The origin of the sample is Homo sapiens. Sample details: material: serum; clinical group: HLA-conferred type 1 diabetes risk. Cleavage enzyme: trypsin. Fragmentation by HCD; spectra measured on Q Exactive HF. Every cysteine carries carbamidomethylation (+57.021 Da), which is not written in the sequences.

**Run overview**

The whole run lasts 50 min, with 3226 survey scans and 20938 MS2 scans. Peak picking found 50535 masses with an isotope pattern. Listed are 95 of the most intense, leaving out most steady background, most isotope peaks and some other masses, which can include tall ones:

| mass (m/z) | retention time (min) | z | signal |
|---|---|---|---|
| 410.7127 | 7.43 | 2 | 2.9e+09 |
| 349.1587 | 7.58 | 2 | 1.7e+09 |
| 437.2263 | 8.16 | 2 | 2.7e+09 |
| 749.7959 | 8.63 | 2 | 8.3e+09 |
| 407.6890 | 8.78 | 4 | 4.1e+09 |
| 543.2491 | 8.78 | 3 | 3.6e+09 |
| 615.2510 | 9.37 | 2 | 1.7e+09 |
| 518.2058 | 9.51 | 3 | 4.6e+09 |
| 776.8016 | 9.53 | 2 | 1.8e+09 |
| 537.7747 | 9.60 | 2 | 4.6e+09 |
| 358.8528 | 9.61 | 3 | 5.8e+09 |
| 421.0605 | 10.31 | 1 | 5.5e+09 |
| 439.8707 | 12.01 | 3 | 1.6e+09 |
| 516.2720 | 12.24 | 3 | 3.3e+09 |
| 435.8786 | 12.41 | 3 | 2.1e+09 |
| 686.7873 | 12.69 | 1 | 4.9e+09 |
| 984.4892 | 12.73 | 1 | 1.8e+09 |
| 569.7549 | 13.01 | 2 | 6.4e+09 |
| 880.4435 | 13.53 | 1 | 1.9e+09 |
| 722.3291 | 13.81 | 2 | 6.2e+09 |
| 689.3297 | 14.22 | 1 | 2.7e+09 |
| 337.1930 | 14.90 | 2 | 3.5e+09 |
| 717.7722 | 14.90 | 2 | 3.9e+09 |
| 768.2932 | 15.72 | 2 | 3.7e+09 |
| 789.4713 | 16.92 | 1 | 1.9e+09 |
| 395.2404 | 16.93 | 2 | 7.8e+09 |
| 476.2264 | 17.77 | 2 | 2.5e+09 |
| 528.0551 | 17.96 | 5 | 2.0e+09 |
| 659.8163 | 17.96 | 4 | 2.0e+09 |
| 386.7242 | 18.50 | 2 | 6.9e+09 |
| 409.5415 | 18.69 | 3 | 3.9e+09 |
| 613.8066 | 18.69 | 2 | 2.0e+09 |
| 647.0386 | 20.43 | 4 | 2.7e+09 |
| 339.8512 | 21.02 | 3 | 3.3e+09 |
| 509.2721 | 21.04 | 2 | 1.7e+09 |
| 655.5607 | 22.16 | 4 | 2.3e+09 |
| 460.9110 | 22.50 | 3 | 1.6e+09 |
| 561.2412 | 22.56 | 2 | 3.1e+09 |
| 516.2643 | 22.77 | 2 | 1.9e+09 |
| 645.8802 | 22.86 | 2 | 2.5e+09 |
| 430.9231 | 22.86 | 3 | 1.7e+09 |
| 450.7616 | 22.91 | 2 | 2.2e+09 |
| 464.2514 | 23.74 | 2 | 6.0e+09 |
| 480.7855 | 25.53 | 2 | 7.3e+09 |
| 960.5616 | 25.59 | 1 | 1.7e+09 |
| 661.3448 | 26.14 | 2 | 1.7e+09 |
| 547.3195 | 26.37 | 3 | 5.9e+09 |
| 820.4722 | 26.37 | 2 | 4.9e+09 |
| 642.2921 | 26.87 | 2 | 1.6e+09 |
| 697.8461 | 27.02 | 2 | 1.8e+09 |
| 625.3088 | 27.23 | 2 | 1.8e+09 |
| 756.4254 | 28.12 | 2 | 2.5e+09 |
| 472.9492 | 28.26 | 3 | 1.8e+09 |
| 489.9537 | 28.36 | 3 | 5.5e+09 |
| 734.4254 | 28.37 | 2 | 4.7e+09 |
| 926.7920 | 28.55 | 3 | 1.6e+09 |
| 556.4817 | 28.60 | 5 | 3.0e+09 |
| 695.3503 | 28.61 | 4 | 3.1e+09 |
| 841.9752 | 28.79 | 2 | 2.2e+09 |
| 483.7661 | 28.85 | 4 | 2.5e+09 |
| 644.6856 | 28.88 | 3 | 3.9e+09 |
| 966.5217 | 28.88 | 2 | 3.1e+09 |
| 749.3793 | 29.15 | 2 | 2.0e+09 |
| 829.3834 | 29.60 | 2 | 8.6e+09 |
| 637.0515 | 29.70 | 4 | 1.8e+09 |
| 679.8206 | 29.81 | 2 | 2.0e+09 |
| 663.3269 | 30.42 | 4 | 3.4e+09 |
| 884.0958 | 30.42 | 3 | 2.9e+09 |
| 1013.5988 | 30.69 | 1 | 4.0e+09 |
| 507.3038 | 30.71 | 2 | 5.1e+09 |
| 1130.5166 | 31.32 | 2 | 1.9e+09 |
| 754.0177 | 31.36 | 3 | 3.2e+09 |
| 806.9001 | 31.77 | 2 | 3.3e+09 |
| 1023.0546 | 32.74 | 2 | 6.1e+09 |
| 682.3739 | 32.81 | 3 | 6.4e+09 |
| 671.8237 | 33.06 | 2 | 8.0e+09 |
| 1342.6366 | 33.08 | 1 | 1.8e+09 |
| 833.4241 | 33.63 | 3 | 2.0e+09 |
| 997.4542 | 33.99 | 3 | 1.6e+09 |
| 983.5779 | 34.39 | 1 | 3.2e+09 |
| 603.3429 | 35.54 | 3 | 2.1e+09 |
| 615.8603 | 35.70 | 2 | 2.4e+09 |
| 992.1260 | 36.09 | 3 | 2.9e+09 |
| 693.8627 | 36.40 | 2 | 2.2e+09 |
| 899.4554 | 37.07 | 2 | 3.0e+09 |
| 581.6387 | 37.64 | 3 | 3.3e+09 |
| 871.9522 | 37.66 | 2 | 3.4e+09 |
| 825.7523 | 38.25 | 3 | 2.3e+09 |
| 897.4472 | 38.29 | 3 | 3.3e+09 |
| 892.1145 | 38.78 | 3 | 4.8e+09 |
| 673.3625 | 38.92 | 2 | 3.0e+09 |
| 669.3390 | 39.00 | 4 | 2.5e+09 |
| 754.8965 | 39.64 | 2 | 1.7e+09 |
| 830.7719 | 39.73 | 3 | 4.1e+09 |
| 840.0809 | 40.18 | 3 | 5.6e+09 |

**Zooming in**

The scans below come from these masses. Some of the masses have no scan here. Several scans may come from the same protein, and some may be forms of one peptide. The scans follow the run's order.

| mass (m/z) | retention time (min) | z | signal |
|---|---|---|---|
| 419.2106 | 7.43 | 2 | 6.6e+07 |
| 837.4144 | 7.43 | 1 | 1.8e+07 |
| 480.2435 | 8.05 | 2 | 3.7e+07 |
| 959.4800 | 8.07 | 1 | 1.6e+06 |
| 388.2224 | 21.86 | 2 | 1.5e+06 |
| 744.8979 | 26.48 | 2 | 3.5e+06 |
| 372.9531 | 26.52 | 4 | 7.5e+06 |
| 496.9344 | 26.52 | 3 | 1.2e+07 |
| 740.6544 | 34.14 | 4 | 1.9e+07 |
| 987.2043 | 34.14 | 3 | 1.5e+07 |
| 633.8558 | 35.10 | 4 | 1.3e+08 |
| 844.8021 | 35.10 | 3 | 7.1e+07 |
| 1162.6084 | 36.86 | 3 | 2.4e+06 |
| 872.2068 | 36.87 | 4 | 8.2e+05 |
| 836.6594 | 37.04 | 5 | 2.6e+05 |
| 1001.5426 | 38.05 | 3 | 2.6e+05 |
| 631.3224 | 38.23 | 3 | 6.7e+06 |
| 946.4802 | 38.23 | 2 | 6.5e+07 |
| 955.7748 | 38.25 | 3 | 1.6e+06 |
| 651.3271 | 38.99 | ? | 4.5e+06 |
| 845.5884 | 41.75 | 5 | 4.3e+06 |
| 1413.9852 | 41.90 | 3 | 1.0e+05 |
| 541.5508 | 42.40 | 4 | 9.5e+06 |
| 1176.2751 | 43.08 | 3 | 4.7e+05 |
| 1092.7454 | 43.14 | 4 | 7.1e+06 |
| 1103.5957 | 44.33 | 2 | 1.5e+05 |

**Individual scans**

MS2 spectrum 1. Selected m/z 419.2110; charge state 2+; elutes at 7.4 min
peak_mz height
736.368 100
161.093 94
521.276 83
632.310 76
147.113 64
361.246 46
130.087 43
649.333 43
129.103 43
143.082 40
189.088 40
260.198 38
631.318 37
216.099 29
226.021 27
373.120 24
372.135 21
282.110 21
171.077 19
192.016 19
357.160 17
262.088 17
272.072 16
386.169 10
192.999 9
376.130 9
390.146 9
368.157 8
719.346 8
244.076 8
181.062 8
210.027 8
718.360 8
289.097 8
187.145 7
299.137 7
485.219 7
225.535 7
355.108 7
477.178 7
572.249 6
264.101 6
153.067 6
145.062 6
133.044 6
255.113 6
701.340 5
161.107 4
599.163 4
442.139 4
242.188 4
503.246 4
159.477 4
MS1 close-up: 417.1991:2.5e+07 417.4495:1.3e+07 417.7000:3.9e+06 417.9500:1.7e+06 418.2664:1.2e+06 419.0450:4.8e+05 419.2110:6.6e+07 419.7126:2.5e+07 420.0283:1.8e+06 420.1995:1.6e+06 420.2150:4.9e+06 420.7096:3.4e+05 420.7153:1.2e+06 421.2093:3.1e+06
Peptide call: TSQCTLK
Confidence in the match: 99%
Competing matches: none close
Source protein: Apolipoprotein B-100 (APOB, P04114)
Fragment matches:
- y1+, 147.113
- y2+, 260.198
- y3+, 361.246
- y4+, 521.276
- y5+, 649.333
- y6+, 736.368
- b2+, 189.088
- b4+, 477.178
- y1-H2O+, 129.103
- y1-NH3+, 130.087
- y2-H2O+, 242.188
- y5-NH3+, 632.310
- y6-H2O+, 718.360
- y6-NH3+, 719.346
- b2-H2O+, 171.077
- b3-H2O+, 299.137
- a2+, 161.093
- SQ internal, 216.099
- CT-H2O internal, 244.076
- CT internal, 262.088
- QC internal, 289.097
- QCT-H2O internal, 372.135
- SQC internal, 376.130
- QCT internal, 390.146
- Imm-C(cam), 133.044

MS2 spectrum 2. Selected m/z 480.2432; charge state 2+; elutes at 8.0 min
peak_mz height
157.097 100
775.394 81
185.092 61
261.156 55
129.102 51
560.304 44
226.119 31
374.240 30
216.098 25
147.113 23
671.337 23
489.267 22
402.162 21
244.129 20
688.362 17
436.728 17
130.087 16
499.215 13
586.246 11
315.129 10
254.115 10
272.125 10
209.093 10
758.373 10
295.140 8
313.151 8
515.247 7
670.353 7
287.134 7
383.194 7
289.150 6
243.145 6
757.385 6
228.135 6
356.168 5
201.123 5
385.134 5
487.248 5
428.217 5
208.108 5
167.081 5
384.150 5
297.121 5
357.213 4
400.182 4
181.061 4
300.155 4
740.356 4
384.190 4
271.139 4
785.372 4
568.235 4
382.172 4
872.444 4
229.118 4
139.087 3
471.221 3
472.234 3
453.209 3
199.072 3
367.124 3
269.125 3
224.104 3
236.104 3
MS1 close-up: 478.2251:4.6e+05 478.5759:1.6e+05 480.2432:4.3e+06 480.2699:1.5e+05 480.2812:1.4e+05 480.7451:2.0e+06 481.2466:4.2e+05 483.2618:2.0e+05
Peptide call: SPSQADINK
Confidence in the match: 99%
Competing matches: none close
Source protein: Apolipoprotein B-100 (APOB, P04114)
Fragment matches:
- y1+, 147.113
- y2+, 261.156
- y3+, 374.240
- y4+, 489.267
- y5+, 560.304
- y6+, 688.362
- y7+, 775.394
- y8+, 872.444
- y8++, 436.728
- b2+, 185.092
- b3+, 272.125
- b4+, 400.182
- b5+, 471.221
- b6+, 586.246
- y1-H2O+, 129.102
- y1-NH3+, 130.087
- y2-H2O+, 243.145
- y3-NH3+, 357.213
- y6-H2O+, 670.353
- y6-NH3+, 671.337
- y7-H2O+, 757.385
- y7-NH3+, 758.373
- y8-NH3++, 428.217
- b2-H2O+, 167.081
- b3-H2O+, 254.115
- b4-H2O+, 382.172
- b5-H2O+, 453.209
- b6-H2O+, 568.235
- a2+, 157.097
- a3+, 244.129
- DI-CO internal, 201.123
- SQ internal, 216.098
- IN internal, 228.135
- DI internal, 229.118
- SQA-H2O internal, 269.125
- SQA internal, 287.134
- PSQ-H2O internal, 295.140
- ADI internal, 300.155
- PSQ internal, 313.151
- QAD internal, 315.129
- PSQA internal, 384.190
- SQAD internal, 402.162
- PSQAD internal, 499.215

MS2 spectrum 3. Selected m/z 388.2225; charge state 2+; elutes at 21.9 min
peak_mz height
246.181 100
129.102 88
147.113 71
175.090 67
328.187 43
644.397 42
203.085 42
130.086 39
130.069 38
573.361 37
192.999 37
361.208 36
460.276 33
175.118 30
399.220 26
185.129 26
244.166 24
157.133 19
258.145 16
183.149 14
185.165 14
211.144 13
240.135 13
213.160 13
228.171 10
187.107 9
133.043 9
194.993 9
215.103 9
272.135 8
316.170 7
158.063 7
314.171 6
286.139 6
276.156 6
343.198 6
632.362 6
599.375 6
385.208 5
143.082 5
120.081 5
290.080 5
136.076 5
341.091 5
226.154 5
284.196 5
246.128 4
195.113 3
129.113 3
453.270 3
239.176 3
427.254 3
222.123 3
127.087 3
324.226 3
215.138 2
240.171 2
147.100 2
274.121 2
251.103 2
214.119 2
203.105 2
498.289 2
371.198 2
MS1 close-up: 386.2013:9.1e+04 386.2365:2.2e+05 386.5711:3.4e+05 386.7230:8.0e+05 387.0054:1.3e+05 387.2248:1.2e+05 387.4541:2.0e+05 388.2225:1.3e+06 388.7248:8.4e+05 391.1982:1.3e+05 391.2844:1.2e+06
Peptide call: MAIVDVK
Confidence in the match: 99%
Competing matches: none close
Source protein: Alpha-2-macroglobulin (A2M, P01023)
Fragment matches:
- y1+, 147.113
- y2+, 246.181
- y3+, 361.208
- y4+, 460.276
- y5+, 573.361
- y6+, 644.397
- b2+, 203.085
- b3+, 316.170
- y1-H2O+, 129.102
- y1-NH3+, 130.086
- y2-H2O+, 228.171
- y3-H2O+, 343.198
- a2+, 175.090
- AI-CO internal, 157.133
- AI internal, 185.129
- IV-CO internal, 185.165
- VD-CO internal, 187.107
- IV internal, 213.160
- VD internal, 215.103
- AIV internal, 284.196
- VDV internal, 314.171
- IVD internal, 328.187
- IVDV internal, 427.254

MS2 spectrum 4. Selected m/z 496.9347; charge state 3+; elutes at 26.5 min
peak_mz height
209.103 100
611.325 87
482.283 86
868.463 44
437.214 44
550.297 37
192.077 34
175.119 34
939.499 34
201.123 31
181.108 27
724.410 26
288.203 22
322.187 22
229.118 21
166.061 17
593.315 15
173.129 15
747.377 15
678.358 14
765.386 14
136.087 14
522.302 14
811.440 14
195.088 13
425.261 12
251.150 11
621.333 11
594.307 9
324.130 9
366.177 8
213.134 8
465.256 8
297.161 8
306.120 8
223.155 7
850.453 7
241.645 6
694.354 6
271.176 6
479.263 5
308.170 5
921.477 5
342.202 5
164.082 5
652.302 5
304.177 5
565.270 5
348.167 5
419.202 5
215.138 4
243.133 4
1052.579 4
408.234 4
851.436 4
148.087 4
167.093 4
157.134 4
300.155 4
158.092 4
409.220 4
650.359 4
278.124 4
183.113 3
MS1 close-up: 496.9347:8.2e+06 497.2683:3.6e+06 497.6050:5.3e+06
Peptide call: AHLDIAGSLEGHLR
Confidence in the match: 99%
Competing matches: none close
Source protein: Apolipoprotein B-100 (APOB, P04114)
Fragment matches:
- y1+, 175.119
- y2+, 288.203
- y3+, 425.261
- y3++, 213.134
- y4+, 482.283
- y4++, 241.645
- y5+, 611.325
- y6+, 724.410
- y7+, 811.440
- y8+, 868.463
- y9+, 939.499
- y10+, 1052.579
- b2+, 209.103
- b3+, 322.187
- b4+, 437.214
- b5+, 550.297
- b6+, 621.333
- b7+, 678.358
- b8+, 765.386
- y1-NH3+, 158.092
- y2-NH3+, 271.176
- y3-NH3+, 408.234
- y4-NH3+, 465.256
- y5-H2O+, 593.315
- y5-H2O++, 297.161
- y8-H2O+, 850.453
- y8-NH3+, 851.436
- b3-H2O+, 304.177
- b4-H2O+, 419.202
- b8-H2O+, 747.377
- a2+, 181.108
- a4+, 409.220
- a5+, 522.302
- a7+, 650.359
- GH-CO internal, 167.093
- SL-CO internal, 173.129
- SL-H2O internal, 183.113
- GH internal, 195.088
- SL internal, 201.123
- LE-CO internal, 215.138
- HL-CO internal, 223.155
- LD internal, 229.118
- LE internal, 243.133
- HL internal, 251.150
- DIA internal, 300.155
- EGH-H2O internal, 306.120
- GHL internal, 308.170
- EGH internal, 324.130
- LDI internal, 342.202
- HLD internal, 366.177
- HLDI internal, 479.263

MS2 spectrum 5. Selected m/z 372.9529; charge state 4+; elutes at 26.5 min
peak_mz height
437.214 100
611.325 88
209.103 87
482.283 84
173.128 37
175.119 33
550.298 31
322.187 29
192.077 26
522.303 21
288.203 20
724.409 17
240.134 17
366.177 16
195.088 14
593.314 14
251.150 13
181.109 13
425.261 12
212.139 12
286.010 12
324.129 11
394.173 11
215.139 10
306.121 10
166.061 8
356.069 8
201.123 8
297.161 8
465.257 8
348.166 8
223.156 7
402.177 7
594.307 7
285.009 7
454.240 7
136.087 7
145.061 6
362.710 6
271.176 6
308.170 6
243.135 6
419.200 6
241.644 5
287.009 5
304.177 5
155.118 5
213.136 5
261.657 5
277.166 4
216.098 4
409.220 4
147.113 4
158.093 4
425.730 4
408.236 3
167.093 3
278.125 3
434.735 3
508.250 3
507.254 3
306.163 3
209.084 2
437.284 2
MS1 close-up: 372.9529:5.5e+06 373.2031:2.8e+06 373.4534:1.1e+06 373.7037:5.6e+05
The same neutral mass as scan 4, in a different charge state and at about the same time. Recurring here: that scan's y1+, y2+, y3+, y3++, y4+, y4++, y5+ and y6+.
Peptide call: AHLDIAGSLEGHLR
Confidence in the match: 99%
Competing matches: none close
Source protein: Apolipoprotein B-100 (APOB, P04114)
Fragment matches:
- y1+, 175.119
- y2+, 288.203
- y3+, 425.261
- y3++, 213.136
- y4+, 482.283
- y4++, 241.644
- y5+, 611.325
- y5++, 306.163
- y6+, 724.409
- y6++, 362.710
- y8++, 434.735
- b2+, 209.103
- b3+, 322.187
- b4+, 437.214
- b5+, 550.298
- y1-NH3+, 158.093
- y2-NH3+, 271.176
- y3-NH3+, 408.236
- y4-NH3+, 465.257
- y5-H2O+, 593.314
- y5-H2O++, 297.161
- y8-H2O++, 425.730
- b3-H2O+, 304.177
- b4-H2O+, 419.200
- a2+, 181.109
- a4+, 409.220
- a5+, 522.303
- GS internal, 145.061
- GH-CO internal, 167.093
- SL-CO internal, 173.128
- GH internal, 195.088
- SL internal, 201.123
- LE-CO internal, 215.139
- AGS internal, 216.098
- HL-CO internal, 223.156
- LE internal, 243.135
- HL internal, 251.150
- EGH-H2O internal, 306.121
- GHL internal, 308.170
- EGH internal, 324.129
- HLD internal, 366.177

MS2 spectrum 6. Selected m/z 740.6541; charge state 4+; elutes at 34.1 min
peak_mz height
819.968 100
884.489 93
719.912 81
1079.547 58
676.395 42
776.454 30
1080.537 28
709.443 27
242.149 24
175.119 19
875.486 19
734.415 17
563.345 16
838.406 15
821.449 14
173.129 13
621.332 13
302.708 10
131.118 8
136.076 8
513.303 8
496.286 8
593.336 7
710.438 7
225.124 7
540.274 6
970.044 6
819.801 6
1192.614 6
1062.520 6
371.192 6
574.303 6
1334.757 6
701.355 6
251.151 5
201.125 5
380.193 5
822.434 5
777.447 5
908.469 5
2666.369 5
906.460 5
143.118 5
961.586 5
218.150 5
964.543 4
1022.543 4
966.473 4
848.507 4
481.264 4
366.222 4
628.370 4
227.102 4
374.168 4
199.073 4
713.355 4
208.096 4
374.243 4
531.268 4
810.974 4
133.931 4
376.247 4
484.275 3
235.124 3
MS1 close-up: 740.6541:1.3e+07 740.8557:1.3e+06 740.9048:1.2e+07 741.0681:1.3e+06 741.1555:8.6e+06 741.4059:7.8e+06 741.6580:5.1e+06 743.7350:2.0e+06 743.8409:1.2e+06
Peptide call: LQELHLSSNGLESLSPEFLRPVPQLR
Confidence in the match: 99%
Competing matches: none close
Source protein: Leucine-rich alpha-2-glycoprotein (LRG1, P02750)
Fragment matches:
- y1+, 175.119
- y6+, 709.443
- y9++, 563.345
- y11++, 676.395
- y12++, 719.912
- y13++, 776.454
- y14++, 819.968
- y15++, 884.489
- b2+, 242.149
- b3+, 371.192
- b4+, 484.275
- b5+, 621.332
- b6+, 734.415
- b7+, 821.449
- b8+, 908.469
- b10+, 1079.547
- b10++, 540.274
- b11+, 1192.614
- y4-NH3+, 496.286
- y7-NH3+, 848.507
- y8-NH3+, 961.586
- y11-NH3+, 1334.757
- y14-H2O++, 810.974
- y15-H2O++, 875.486
- b2-NH3+, 225.124
- b10-NH3+, 1062.520
- b10-H2O++, 531.268
- a5+, 593.336
- LS-CO internal, 173.129
- LS internal, 201.125
- PE internal, 227.102
- LH internal, 251.151
- PEF internal, 374.168
- ELH internal, 380.193

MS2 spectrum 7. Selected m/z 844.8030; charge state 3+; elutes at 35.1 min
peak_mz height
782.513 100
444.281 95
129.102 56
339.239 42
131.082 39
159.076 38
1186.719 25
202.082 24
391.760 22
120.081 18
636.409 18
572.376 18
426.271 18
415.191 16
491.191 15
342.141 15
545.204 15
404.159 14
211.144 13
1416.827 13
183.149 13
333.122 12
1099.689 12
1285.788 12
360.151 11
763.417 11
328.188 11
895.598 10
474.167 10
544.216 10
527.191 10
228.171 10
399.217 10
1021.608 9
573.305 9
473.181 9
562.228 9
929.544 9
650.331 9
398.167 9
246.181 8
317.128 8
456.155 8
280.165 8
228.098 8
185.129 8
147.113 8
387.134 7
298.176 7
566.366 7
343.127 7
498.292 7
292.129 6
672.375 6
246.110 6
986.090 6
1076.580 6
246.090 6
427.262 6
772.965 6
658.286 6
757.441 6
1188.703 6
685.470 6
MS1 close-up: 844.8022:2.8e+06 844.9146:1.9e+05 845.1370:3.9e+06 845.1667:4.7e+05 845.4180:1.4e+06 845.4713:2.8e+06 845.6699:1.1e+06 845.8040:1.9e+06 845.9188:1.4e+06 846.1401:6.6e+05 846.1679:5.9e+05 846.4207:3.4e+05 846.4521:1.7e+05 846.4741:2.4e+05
Peptide call: SASNMAIVDVKMVSGFIPLKPTVK
Confidence in the match: 99%
Competing matches: none close
Source protein: Alpha-2-macroglobulin (A2M, P01023)
Fragment matches:
- y1+, 147.113
- y2+, 246.181
- y4+, 444.281
- y5+, 572.376
- y7+, 782.513
- y7++, 391.760
- y8+, 895.598
- y10+, 1099.689
- y11+, 1186.719
- y12+, 1285.788
- y13+, 1416.827
- y14++, 772.965
- y17++, 929.544
- y18++, 986.090
- y19++, 1021.608
- b2+, 159.076
- b3+, 246.110
- b4+, 360.151
- b5+, 491.191
- b6+, 562.228
- y1-H2O+, 129.102
- y2-H2O+, 228.171
- y4-H2O+, 426.271
- b3-H2O+, 228.098
- b4-H2O+, 342.141
- b4-NH3+, 343.127
- b5-H2O+, 473.181
- b5-NH3+, 474.167
- b6-H2O+, 544.216
- b6-NH3+, 545.204
- b7-NH3+, 658.286
- a2+, 131.082
- IP-CO internal, 183.149
- AI internal, 185.129
- SN internal, 202.082
- IP internal, 211.144
- NM internal, 246.090
- PTV-H2O internal, 280.165
- SGF internal, 292.129
- PTV internal, 298.176
- NMA internal, 317.128
- IVD internal, 328.188
- SNM internal, 333.122
- PLK internal, 339.239
- ASNM internal, 404.159
- PLKPTV internal, 636.409
- Imm-F, 120.081

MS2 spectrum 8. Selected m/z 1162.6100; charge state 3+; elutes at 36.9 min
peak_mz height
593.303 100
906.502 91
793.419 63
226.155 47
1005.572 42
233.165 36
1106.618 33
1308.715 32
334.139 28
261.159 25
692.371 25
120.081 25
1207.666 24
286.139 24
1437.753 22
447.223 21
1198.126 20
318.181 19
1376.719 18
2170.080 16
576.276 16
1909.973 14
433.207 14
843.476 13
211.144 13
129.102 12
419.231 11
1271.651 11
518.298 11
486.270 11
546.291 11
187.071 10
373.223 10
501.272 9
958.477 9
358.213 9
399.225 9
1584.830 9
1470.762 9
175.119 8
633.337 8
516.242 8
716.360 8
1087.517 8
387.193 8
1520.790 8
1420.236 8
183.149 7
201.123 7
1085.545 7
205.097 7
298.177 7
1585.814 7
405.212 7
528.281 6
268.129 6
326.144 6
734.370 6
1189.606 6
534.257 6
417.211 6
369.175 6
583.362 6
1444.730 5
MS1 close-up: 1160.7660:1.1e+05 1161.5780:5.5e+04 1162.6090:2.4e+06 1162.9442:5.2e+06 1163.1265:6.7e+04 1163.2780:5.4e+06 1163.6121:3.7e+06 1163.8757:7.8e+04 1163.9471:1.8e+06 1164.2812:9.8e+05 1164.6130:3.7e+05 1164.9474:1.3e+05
Peptide call: LFGEVTSPLFPKPYPNNFETTTVITVPTGYR
Confidence in the match: 99%
Competing matches: none close
Source protein: Complement C1r subcomponent (C1R, P00736)
Fragment matches:
- y1+, 175.119
- y5+, 593.303
- y6+, 692.371
- y7+, 793.419
- y8+, 906.502
- y9+, 1005.572
- y10+, 1106.618
- y11+, 1207.666
- y12+, 1308.715
- y13+, 1437.753
- y14+, 1584.830
- y17+, 1909.973
- y19+, 2170.080
- y19++, 1085.545
- y21++, 1198.126
- y22++, 1271.651
- y24++, 1376.719
- y25++, 1420.236
- y26++, 1470.762
- b2+, 261.159
- b3+, 318.181
- b4+, 447.223
- b5+, 546.291
- b7+, 734.370
- y5-NH3+, 576.276
- y21-NH3++, 1189.606
- b5-H2O+, 528.281
- b7-H2O+, 716.360
- a2+, 233.165
- a4+, 419.231
- a5+, 518.298
- PL-CO internal, 183.149
- GE internal, 187.071
- VT internal, 201.123
- FG internal, 205.097
- PL internal, 211.144
- PK internal, 226.155
- GEV-H2O internal, 268.129
- GEV internal, 286.139
- SPL internal, 298.177
- PNN internal, 326.144
- FGE internal, 334.139
- PLF internal, 358.213
- FPK internal, 373.223
- TSPL internal, 399.225
- FGEV internal, 433.207
- PKPY internal, 486.270
- PLFPK internal, 583.362
- Imm-F, 120.081

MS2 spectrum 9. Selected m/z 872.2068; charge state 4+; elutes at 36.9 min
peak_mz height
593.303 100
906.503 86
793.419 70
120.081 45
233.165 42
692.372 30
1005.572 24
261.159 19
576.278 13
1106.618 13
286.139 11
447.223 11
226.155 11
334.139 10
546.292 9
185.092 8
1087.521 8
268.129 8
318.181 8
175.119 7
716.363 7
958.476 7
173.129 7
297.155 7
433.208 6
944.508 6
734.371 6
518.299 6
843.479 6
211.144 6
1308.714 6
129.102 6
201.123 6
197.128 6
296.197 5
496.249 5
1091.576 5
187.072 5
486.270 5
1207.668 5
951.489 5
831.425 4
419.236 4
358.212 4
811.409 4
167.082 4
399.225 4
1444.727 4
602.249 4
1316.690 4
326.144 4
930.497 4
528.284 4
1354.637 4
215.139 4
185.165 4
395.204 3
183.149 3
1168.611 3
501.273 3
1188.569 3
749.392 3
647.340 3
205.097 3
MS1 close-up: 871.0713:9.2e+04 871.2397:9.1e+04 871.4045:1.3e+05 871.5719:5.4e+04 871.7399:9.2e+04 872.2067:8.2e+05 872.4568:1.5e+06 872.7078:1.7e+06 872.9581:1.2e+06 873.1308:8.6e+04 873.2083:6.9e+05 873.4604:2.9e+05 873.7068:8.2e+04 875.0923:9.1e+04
The same neutral mass as scan 8, at another charge and at about the same time. The peaks in common include that scan's y5+, y6+, y7+, y8+, y9+, y10+, y11+ and y12+.
Peptide call: LFGEVTSPLFPKPYPNNFETTTVITVPTGYR
Confidence in the match: 99%
Competing matches: none close
Source protein: Complement C1r subcomponent (C1R, P00736)
Fragment matches:
- y1+, 175.119
- y3+, 395.204
- y4+, 496.249
- y5+, 593.303
- y5++, 297.155
- y6+, 692.372
- y7+, 793.419
- y8+, 906.503
- y9+, 1005.572
- y10+, 1106.618
- y11+, 1207.668
- y12+, 1308.714
- b2+, 261.159
- b3+, 318.181
- b4+, 447.223
- b5+, 546.292
- b6+, 647.340
- b7+, 734.371
- b8+, 831.425
- b9+, 944.508
- b10+, 1091.576
- b17++, 951.489
- y5-NH3+, 576.278
- b5-H2O+, 528.284
- b7-H2O+, 716.363
- a2+, 233.165
- a5+, 518.299
- SP-H2O internal, 167.082
- VT-CO internal, 173.129
- PL-CO internal, 183.149
- SP internal, 185.092
- GE internal, 187.072
- VP internal, 197.128
- VT internal, 201.123
- FG internal, 205.097
- PL internal, 211.144
- IT internal, 215.139
- PK internal, 226.155
- GEV-H2O internal, 268.129
- GEV internal, 286.139
- PNN internal, 326.144
- FGE internal, 334.139
- PLF internal, 358.212
- TSPL internal, 399.225
- FGEV internal, 433.208
- PKPY internal, 486.270
- Imm-F, 120.081

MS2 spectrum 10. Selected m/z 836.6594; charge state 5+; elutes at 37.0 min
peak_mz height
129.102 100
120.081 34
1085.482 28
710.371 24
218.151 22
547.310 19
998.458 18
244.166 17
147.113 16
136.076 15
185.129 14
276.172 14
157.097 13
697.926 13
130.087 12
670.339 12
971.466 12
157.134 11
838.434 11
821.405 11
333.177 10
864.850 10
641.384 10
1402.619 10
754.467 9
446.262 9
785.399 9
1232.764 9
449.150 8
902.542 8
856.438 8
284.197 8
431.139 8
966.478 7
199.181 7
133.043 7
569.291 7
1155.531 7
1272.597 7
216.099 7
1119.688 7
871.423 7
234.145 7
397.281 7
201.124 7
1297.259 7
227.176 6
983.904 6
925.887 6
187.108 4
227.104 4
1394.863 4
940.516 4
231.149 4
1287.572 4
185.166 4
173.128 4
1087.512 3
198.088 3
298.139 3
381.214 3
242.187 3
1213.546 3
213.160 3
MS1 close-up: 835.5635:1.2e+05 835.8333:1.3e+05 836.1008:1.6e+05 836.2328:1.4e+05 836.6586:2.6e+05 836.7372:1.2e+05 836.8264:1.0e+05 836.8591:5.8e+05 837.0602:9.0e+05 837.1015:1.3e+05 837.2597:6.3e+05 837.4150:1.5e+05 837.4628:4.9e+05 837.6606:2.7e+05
Peptide call: FKPIRTGISPLALIKGMTRPLSTLISSSQSCQYTLDAK
Confidence in the match: 90%
Competing matches: none close
Source protein: Apolipoprotein B-100 (APOB, P04114)
Fragment matches:
- y1+, 147.113
- y2+, 218.151
- y3+, 333.177
- y4+, 446.262
- y5+, 547.310
- y6+, 710.371
- y7+, 838.434
- y8+, 998.458
- y9+, 1085.482
- y10+, 1213.546
- b2+, 276.172
- b12++, 641.384
- b13+, 1394.863
- b13++, 697.926
- b14++, 754.467
- b24+++, 864.850
- b25+++, 902.542
- y1-H2O+, 129.102
- y1-NH3+, 130.087
- y2-NH3+, 201.124
- y7-NH3+, 821.405
- LA-CO internal, 157.134
- LA internal, 185.129
- SQ-H2O internal, 198.088
- LI-CO internal, 199.181
- SQ internal, 216.099
- LI internal, 227.176
- IK internal, 242.187
- Imm-F, 120.081
- Imm-C(cam), 133.043
- Imm-Y, 136.076

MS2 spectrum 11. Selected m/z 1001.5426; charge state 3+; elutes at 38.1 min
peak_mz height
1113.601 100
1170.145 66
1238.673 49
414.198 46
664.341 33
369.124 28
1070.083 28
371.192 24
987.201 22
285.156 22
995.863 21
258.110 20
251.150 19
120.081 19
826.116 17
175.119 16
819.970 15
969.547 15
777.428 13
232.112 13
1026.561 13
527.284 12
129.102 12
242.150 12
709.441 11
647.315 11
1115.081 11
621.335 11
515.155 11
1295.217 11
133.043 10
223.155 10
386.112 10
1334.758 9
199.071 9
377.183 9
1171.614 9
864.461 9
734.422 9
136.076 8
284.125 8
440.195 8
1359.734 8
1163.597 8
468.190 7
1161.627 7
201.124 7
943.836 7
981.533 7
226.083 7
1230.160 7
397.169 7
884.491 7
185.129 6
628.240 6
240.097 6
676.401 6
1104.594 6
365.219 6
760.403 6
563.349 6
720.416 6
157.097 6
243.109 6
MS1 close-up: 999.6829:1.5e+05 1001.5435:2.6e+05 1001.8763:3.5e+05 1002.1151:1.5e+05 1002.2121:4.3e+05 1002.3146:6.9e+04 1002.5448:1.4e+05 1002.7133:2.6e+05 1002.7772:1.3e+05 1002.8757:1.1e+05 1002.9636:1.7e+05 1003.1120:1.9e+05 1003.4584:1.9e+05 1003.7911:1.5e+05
Relative to scan 6, this peptide measures about 43.02 Da heavier. Recurring here: scan 6's y1+, y6+, y9++, y11++, y14++ and y15++. Shifted by that mass: scan 6's b4+ to 527.284, b5+ to 664.341, b6+ to 777.428, b7+ to 864.461.
Peptide call: [Carbamyl]-LQELHLSSNGLESLSPEFLRPVPQLR
Confidence in the match: 90%
Competing matches: none close
Source protein: Leucine-rich alpha-2-glycoprotein (LRG1, P02750)
Fragment matches:
- y1+, 175.119
- y6+, 709.441
- y9++, 563.349
- y11++, 676.401
- y14++, 819.970
- y15++, 884.491
- y17++, 969.547
- y18++, 1026.561
- y19++, 1070.083
- y20++, 1113.601
- y21++, 1170.145
- y22++, 1238.673
- y23++, 1295.217
- y24++, 1359.734
- b1+, 157.097
- b2+, 285.156
- b3+, 414.198
- b4+, 527.284
- b5+, 664.341
- b6+, 777.428
- b7+, 864.461
- y11-NH3+, 1334.758
- y20-H2O++, 1104.594
- y21-NH3++, 1161.627
- y22-NH3++, 1230.160
- b3-NH3+, 397.169
- b5-NH3+, 647.315
- b6-NH3+, 760.403
- a1+, 129.102
- parent-NH3+++, 995.863
- LS internal, 201.124
- LH-CO internal, 223.155
- QE-H2O internal, 240.097
- QL internal, 242.150
- LH internal, 251.150
- QE internal, 258.110
- QEL internal, 371.192
- Imm-F, 120.081

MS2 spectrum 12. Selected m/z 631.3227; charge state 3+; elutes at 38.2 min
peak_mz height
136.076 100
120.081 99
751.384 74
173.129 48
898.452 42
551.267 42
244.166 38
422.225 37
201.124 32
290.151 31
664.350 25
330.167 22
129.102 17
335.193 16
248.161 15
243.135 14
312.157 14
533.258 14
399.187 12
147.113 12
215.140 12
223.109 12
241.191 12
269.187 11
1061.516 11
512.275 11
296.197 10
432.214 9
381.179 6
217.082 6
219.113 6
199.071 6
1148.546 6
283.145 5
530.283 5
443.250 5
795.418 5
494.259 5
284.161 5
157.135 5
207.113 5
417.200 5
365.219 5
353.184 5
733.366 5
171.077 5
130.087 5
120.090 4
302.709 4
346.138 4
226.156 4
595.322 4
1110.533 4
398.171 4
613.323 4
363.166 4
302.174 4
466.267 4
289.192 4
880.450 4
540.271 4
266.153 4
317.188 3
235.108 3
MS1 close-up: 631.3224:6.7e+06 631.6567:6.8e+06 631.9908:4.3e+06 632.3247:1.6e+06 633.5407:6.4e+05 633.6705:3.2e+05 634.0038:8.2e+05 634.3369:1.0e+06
Peptide call: LSLESLTSYFSIESSTK
Confidence in the match: 98%
Competing matches: none close
Source protein: Apolipoprotein B-100 (APOB, P04114)
Fragment matches:
- y1+, 147.113
- y2+, 248.161
- y3+, 335.193
- y4+, 422.225
- y5+, 551.267
- y6+, 664.350
- y7+, 751.384
- y8+, 898.452
- y9+, 1061.516
- y10+, 1148.546
- b2+, 201.124
- b4+, 443.250
- b5+, 530.283
- y1-H2O+, 129.102
- y1-NH3+, 130.087
- y5-H2O+, 533.258
- y8-H2O+, 880.450
- b3-H2O+, 296.197
- b5-H2O+, 512.275
- a2+, 173.129
- ES-H2O internal, 199.071
- FS-CO internal, 207.113
- LT internal, 215.140
- ES internal, 217.082
- FS internal, 235.108
- LE internal, 243.135
- SLT-H2O internal, 284.161
- SLT internal, 302.174
- SLE-H2O internal, 312.157
- SLE internal, 330.167
- SYF internal, 398.171
- SLES internal, 417.200
- Imm-F, 120.081
- Imm-Y, 136.076

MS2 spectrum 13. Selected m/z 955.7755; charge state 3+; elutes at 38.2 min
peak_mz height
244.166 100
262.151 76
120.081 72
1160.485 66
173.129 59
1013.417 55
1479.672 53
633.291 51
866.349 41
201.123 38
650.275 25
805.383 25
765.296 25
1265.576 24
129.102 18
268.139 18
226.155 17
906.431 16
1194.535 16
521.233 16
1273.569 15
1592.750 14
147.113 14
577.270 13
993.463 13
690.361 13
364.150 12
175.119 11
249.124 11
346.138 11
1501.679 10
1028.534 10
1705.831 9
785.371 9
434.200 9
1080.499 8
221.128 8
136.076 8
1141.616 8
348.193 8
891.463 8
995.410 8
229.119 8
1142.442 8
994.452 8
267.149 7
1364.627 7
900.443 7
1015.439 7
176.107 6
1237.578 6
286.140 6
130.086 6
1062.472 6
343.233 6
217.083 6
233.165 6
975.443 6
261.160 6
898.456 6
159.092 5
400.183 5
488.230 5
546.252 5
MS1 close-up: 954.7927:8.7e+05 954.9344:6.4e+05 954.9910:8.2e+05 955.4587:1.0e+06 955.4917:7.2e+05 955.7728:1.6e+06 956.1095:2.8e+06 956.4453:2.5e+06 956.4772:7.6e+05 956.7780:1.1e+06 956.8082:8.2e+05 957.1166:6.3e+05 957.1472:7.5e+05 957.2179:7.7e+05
Peptide call: [Gln->pyro-Glu]-QRPPDLDTSSNAVDLLFFTDESGDSR
Confidence in the match: 99%
Competing matches: none close
Source protein: Complement C1r subcomponent (C1R, P00736)
Fragment matches:
- y1+, 175.119
- y2+, 262.151
- y4+, 434.200
- y5+, 521.233
- y6+, 650.275
- y7+, 765.296
- y8+, 866.349
- y9+, 1013.417
- y10+, 1160.485
- y11+, 1273.569
- y13+, 1501.679
- b2+, 268.139
- b5+, 577.270
- b6+, 690.361
- b7+, 805.383
- b8+, 906.431
- b9+, 993.463
- b10+, 1080.499
- b11+, 1194.535
- b12+, 1265.576
- b12++, 633.291
- b13+, 1364.627
- b14+, 1479.672
- b15+, 1592.750
- b16+, 1705.831
- y9-H2O+, 995.410
- b9-H2O+, 975.443
- b9-H2O++, 488.230
- b10-H2O+, 1062.472
- a12+, 1237.578
- DL-CO internal, 201.123
- DT internal, 217.083
- FT-CO internal, 221.128
- DL internal, 229.119
- LF-CO internal, 233.165
- FT internal, 249.124
- LF internal, 261.160
- AVD internal, 286.140
- FTD-H2O internal, 346.138
- FTD internal, 364.150
- NAVD internal, 400.183
- Imm-F, 120.081

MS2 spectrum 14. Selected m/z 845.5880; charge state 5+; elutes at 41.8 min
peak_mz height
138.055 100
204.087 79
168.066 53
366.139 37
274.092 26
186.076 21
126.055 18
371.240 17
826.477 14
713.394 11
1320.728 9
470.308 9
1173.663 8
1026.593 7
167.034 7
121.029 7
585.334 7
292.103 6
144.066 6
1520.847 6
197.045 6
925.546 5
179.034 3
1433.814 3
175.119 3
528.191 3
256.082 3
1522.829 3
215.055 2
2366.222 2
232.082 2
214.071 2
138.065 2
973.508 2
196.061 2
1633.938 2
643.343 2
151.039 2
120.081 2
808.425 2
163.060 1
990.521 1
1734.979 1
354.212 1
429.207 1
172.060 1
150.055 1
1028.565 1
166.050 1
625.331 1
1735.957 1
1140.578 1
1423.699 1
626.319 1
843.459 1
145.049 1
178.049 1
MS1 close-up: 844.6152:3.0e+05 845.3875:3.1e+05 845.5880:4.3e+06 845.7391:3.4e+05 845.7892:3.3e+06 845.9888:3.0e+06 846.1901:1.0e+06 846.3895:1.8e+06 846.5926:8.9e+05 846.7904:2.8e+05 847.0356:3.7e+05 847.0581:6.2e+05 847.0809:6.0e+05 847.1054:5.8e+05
Peptide call: not identified

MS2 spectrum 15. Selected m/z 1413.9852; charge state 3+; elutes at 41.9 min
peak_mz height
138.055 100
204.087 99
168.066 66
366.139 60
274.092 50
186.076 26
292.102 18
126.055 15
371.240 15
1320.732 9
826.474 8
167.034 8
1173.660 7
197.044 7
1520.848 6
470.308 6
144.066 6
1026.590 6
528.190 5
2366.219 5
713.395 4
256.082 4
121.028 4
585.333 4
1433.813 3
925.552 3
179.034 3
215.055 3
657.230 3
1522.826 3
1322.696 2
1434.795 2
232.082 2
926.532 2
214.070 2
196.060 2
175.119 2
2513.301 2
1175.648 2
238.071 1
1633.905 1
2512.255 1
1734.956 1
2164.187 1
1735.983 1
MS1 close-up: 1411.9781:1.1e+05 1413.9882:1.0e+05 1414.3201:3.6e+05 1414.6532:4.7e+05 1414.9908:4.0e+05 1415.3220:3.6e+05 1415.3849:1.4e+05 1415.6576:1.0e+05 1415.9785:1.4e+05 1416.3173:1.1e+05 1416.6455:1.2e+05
Peptide call: unidentified

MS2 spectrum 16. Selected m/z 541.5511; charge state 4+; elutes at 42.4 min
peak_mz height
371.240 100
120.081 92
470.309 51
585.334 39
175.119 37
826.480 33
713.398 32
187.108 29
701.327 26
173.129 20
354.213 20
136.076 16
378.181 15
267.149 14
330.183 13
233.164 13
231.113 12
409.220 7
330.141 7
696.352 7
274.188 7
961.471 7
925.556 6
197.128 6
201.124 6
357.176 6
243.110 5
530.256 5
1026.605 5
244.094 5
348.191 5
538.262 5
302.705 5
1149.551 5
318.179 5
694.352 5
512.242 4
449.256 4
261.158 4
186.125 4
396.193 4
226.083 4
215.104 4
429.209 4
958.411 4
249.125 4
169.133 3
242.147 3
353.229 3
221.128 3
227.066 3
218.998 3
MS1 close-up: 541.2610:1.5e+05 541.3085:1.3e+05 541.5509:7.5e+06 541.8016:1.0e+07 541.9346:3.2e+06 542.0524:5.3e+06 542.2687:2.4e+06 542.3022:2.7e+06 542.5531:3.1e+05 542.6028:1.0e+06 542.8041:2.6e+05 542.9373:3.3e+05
Peptide call: VSNQTLSLFFTVLQDVPVR
Confidence in the match: 99%
Competing matches: none close
Source protein: Alpha-2-macroglobulin (A2M, P01023)
Fragment matches:
- y1+, 175.119
- y2+, 274.188
- y3+, 371.240
- y3++, 186.125
- y4+, 470.309
- y5+, 585.334
- y6+, 713.398
- y7+, 826.480
- y8+, 925.556
- y9+, 1026.605
- b2+, 187.108
- b4+, 429.209
- b5+, 530.256
- y3-H2O+, 353.229
- y3-NH3+, 354.213
- y6-H2O++, 348.191
- b5-H2O+, 512.242
- VP-CO internal, 169.133
- LS-CO internal, 173.129
- VP internal, 197.128
- LS internal, 201.124
- DV internal, 215.104
- FT-CO internal, 221.128
- FT-H2O internal, 231.113
- LF-CO internal, 233.164
- NQ internal, 243.110
- QD internal, 244.094
- FT internal, 249.125
- LF internal, 261.158
- SNQ internal, 330.141
- LQD internal, 357.176
- FFT-H2O internal, 378.181
- FFT internal, 396.193
- Imm-F, 120.081

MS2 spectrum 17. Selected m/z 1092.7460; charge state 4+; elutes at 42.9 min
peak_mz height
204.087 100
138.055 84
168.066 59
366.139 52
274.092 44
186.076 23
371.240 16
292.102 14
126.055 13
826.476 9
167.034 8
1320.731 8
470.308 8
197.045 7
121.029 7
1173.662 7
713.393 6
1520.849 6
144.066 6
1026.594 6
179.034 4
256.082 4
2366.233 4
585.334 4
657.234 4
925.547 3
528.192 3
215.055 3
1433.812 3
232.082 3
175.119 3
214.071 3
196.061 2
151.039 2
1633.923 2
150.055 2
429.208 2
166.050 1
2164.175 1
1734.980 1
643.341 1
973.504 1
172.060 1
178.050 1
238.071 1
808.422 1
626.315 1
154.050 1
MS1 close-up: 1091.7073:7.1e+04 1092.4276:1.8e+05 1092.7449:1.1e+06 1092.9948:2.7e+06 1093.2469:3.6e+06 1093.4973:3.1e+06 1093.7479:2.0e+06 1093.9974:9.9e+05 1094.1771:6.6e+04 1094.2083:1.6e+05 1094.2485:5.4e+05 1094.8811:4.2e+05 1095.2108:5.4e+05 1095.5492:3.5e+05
Peptide call: no reliable match

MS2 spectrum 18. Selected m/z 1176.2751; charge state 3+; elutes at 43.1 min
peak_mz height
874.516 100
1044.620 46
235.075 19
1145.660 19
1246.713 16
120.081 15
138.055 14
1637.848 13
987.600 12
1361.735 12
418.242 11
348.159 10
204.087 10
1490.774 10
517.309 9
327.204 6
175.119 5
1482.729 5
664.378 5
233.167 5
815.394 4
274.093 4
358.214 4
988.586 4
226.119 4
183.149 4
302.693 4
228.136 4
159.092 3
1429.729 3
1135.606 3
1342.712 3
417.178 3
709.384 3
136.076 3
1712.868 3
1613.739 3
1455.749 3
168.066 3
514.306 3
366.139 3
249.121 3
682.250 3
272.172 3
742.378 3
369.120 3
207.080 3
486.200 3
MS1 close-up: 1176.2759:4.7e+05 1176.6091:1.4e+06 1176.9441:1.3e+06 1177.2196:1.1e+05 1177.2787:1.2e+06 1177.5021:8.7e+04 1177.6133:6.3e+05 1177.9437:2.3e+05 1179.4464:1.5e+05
Peptide call: M[Oxidation]SLSSFSVNRPFLFFIFEDTTGLPLFVGSVR
Confidence in the match: 99%
Competing matches: none close
Source protein: Alpha-2-antiplasmin (SERPINF2, P08697)
Fragment matches:
- y1+, 175.119
- y4+, 418.242
- y5+, 517.309
- y6+, 664.378
- y8+, 874.516
- y9+, 987.600
- y10+, 1044.620
- y11+, 1145.660
- y12+, 1246.713
- y13+, 1361.735
- y14+, 1490.774
- y15+, 1637.848
- b2+, 235.075
- b3+, 348.159
- b13+, 1482.729
- y10-NH3++, 514.306
- b4-H2O+, 417.178
- b15-CH4SO+, 1712.868
- a2+, 207.080
- PFL internal, 358.214
- Imm-F, 120.081

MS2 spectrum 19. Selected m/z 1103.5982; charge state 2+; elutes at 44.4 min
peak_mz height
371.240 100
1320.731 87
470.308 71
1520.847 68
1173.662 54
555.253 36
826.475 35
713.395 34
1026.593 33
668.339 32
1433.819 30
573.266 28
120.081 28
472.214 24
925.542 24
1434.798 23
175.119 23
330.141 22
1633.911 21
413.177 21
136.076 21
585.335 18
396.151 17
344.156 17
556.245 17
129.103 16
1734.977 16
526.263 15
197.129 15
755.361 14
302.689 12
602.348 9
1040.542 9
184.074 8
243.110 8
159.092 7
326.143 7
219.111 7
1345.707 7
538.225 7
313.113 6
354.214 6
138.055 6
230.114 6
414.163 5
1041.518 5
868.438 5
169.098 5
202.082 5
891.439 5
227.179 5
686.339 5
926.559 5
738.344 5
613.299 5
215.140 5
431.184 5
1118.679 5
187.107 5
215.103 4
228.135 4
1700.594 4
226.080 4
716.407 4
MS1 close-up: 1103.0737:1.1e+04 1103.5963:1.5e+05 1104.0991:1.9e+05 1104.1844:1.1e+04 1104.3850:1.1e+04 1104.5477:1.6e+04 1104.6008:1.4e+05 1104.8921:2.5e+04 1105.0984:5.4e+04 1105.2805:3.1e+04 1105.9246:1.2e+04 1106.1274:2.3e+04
Relative to scan 16, the neutral mass is about 43.01 Da heavier. Recurring here: that scan's y1+, y3+, y4+, y5+, y6+, y7+, y8+ and y9+. Shifted by that mass: scan 16's b2+ to 230.114, b4+ to 472.214, b5+ to 573.266.
Peptide call: [Carbamyl]-VSNQTLSLFFTVLQDVPVR
Confidence in the match: 80%
Competing matches: none close
Source protein: Alpha-2-macroglobulin (A2M, P01023), if the peptide is right
Fragment matches:
- y1+, 175.119
- y3+, 371.240
- y4+, 470.308
- y5+, 585.335
- y6+, 713.395
- y7+, 826.475
- y8+, 925.542
- y9+, 1026.593
- y10+, 1173.662
- y11+, 1320.731
- y12+, 1433.819
- y13+, 1520.847
- y15+, 1734.977
- b2+, 230.114
- b3+, 344.156
- b4+, 472.214
- b5+, 573.266
- y3-NH3+, 354.214
- b3-H2O+, 326.143
- b5-H2O+, 555.253
- b6-H2O+, 668.339
- b7-H2O+, 755.361
- SN-H2O internal, 184.074
- DV-CO internal, 187.107
- VP internal, 197.129
- SN internal, 202.082
- DV internal, 215.103
- TL internal, 215.140
- NQ internal, 243.110
- SNQ internal, 330.141
- Imm-F, 120.081

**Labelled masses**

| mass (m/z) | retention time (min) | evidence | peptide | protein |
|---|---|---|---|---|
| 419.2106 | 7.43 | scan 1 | TSQCTLK | APOB |
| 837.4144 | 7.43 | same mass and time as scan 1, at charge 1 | TSQCTLK | APOB |
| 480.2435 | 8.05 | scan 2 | SPSQADINK | APOB |
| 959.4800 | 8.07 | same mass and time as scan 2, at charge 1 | SPSQADINK | APOB |
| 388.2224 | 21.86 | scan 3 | MAIVDVK | A2M |
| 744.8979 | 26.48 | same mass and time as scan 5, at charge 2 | AHLDIAGSLEGHLR | APOB |
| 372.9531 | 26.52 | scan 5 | AHLDIAGSLEGHLR | APOB |
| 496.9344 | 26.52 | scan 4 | AHLDIAGSLEGHLR | APOB |
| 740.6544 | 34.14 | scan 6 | LQELHLSSNGLESLSPEFLRPVPQLR | LRG1 |
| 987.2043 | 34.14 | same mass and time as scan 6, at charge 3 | LQELHLSSNGLESLSPEFLRPVPQLR | LRG1 |
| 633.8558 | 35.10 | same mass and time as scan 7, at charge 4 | SASNMAIVDVKMVSGFIPLKPTVK | A2M |
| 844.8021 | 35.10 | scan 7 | SASNMAIVDVKMVSGFIPLKPTVK | A2M |
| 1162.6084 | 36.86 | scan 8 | LFGEVTSPLFPKPYPNNFETTTVITVPTGYR | C1R |
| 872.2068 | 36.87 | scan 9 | LFGEVTSPLFPKPYPNNFETTTVITVPTGYR | C1R |
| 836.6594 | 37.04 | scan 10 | FKPIRTGISPLALIKGMTRPLSTLISSSQSCQYTLDAK | APOB |
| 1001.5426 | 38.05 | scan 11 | [Carbamyl]-LQELHLSSNGLESLSPEFLRPVPQLR | LRG1 |
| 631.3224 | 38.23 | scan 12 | LSLESLTSYFSIESSTK | APOB |
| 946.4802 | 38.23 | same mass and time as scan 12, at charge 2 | LSLESLTSYFSIESSTK | APOB |
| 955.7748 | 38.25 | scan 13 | [Gln->pyro-Glu]-QRPPDLDTSSNAVDLLFFTDESGDSR | C1R |
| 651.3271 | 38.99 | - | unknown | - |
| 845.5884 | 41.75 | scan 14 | unknown | - |
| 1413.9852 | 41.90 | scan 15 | unknown | - |
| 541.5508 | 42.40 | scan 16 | VSNQTLSLFFTVLQDVPVR | A2M |
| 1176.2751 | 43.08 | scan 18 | M[Oxidation]SLSSFSVNRPFLFFIFEDTTGLPLFVGSVR | SERPINF2 |
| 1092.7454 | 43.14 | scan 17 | unknown | - |
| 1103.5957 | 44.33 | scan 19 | [Carbamyl]-VSNQTLSLFFTVLQDVPVR (uncertain) | A2M, if the peptide is right |

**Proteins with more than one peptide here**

- Scans 1, 2, 4, 5, 10 and 12: 5 peptides of Apolipoprotein B-100 (APOB, P04114). These scans cover residues 94-100, 215-252, 568-576, 3481-3497 and 3657-3670 of its 4563 residues.
- Scans 3, 7 and 16: 3 peptides of Alpha-2-macroglobulin (A2M, P01023). These scans cover residues 1374-1397 and 1422-1440 of its 1474 residues. Scan 19 may belong here too.
- Scans 8, 9 and 13: 2 peptides of Complement C1r subcomponent (C1R, P00736). These scans cover residues 25-55 and 271-296 of its 705 residues.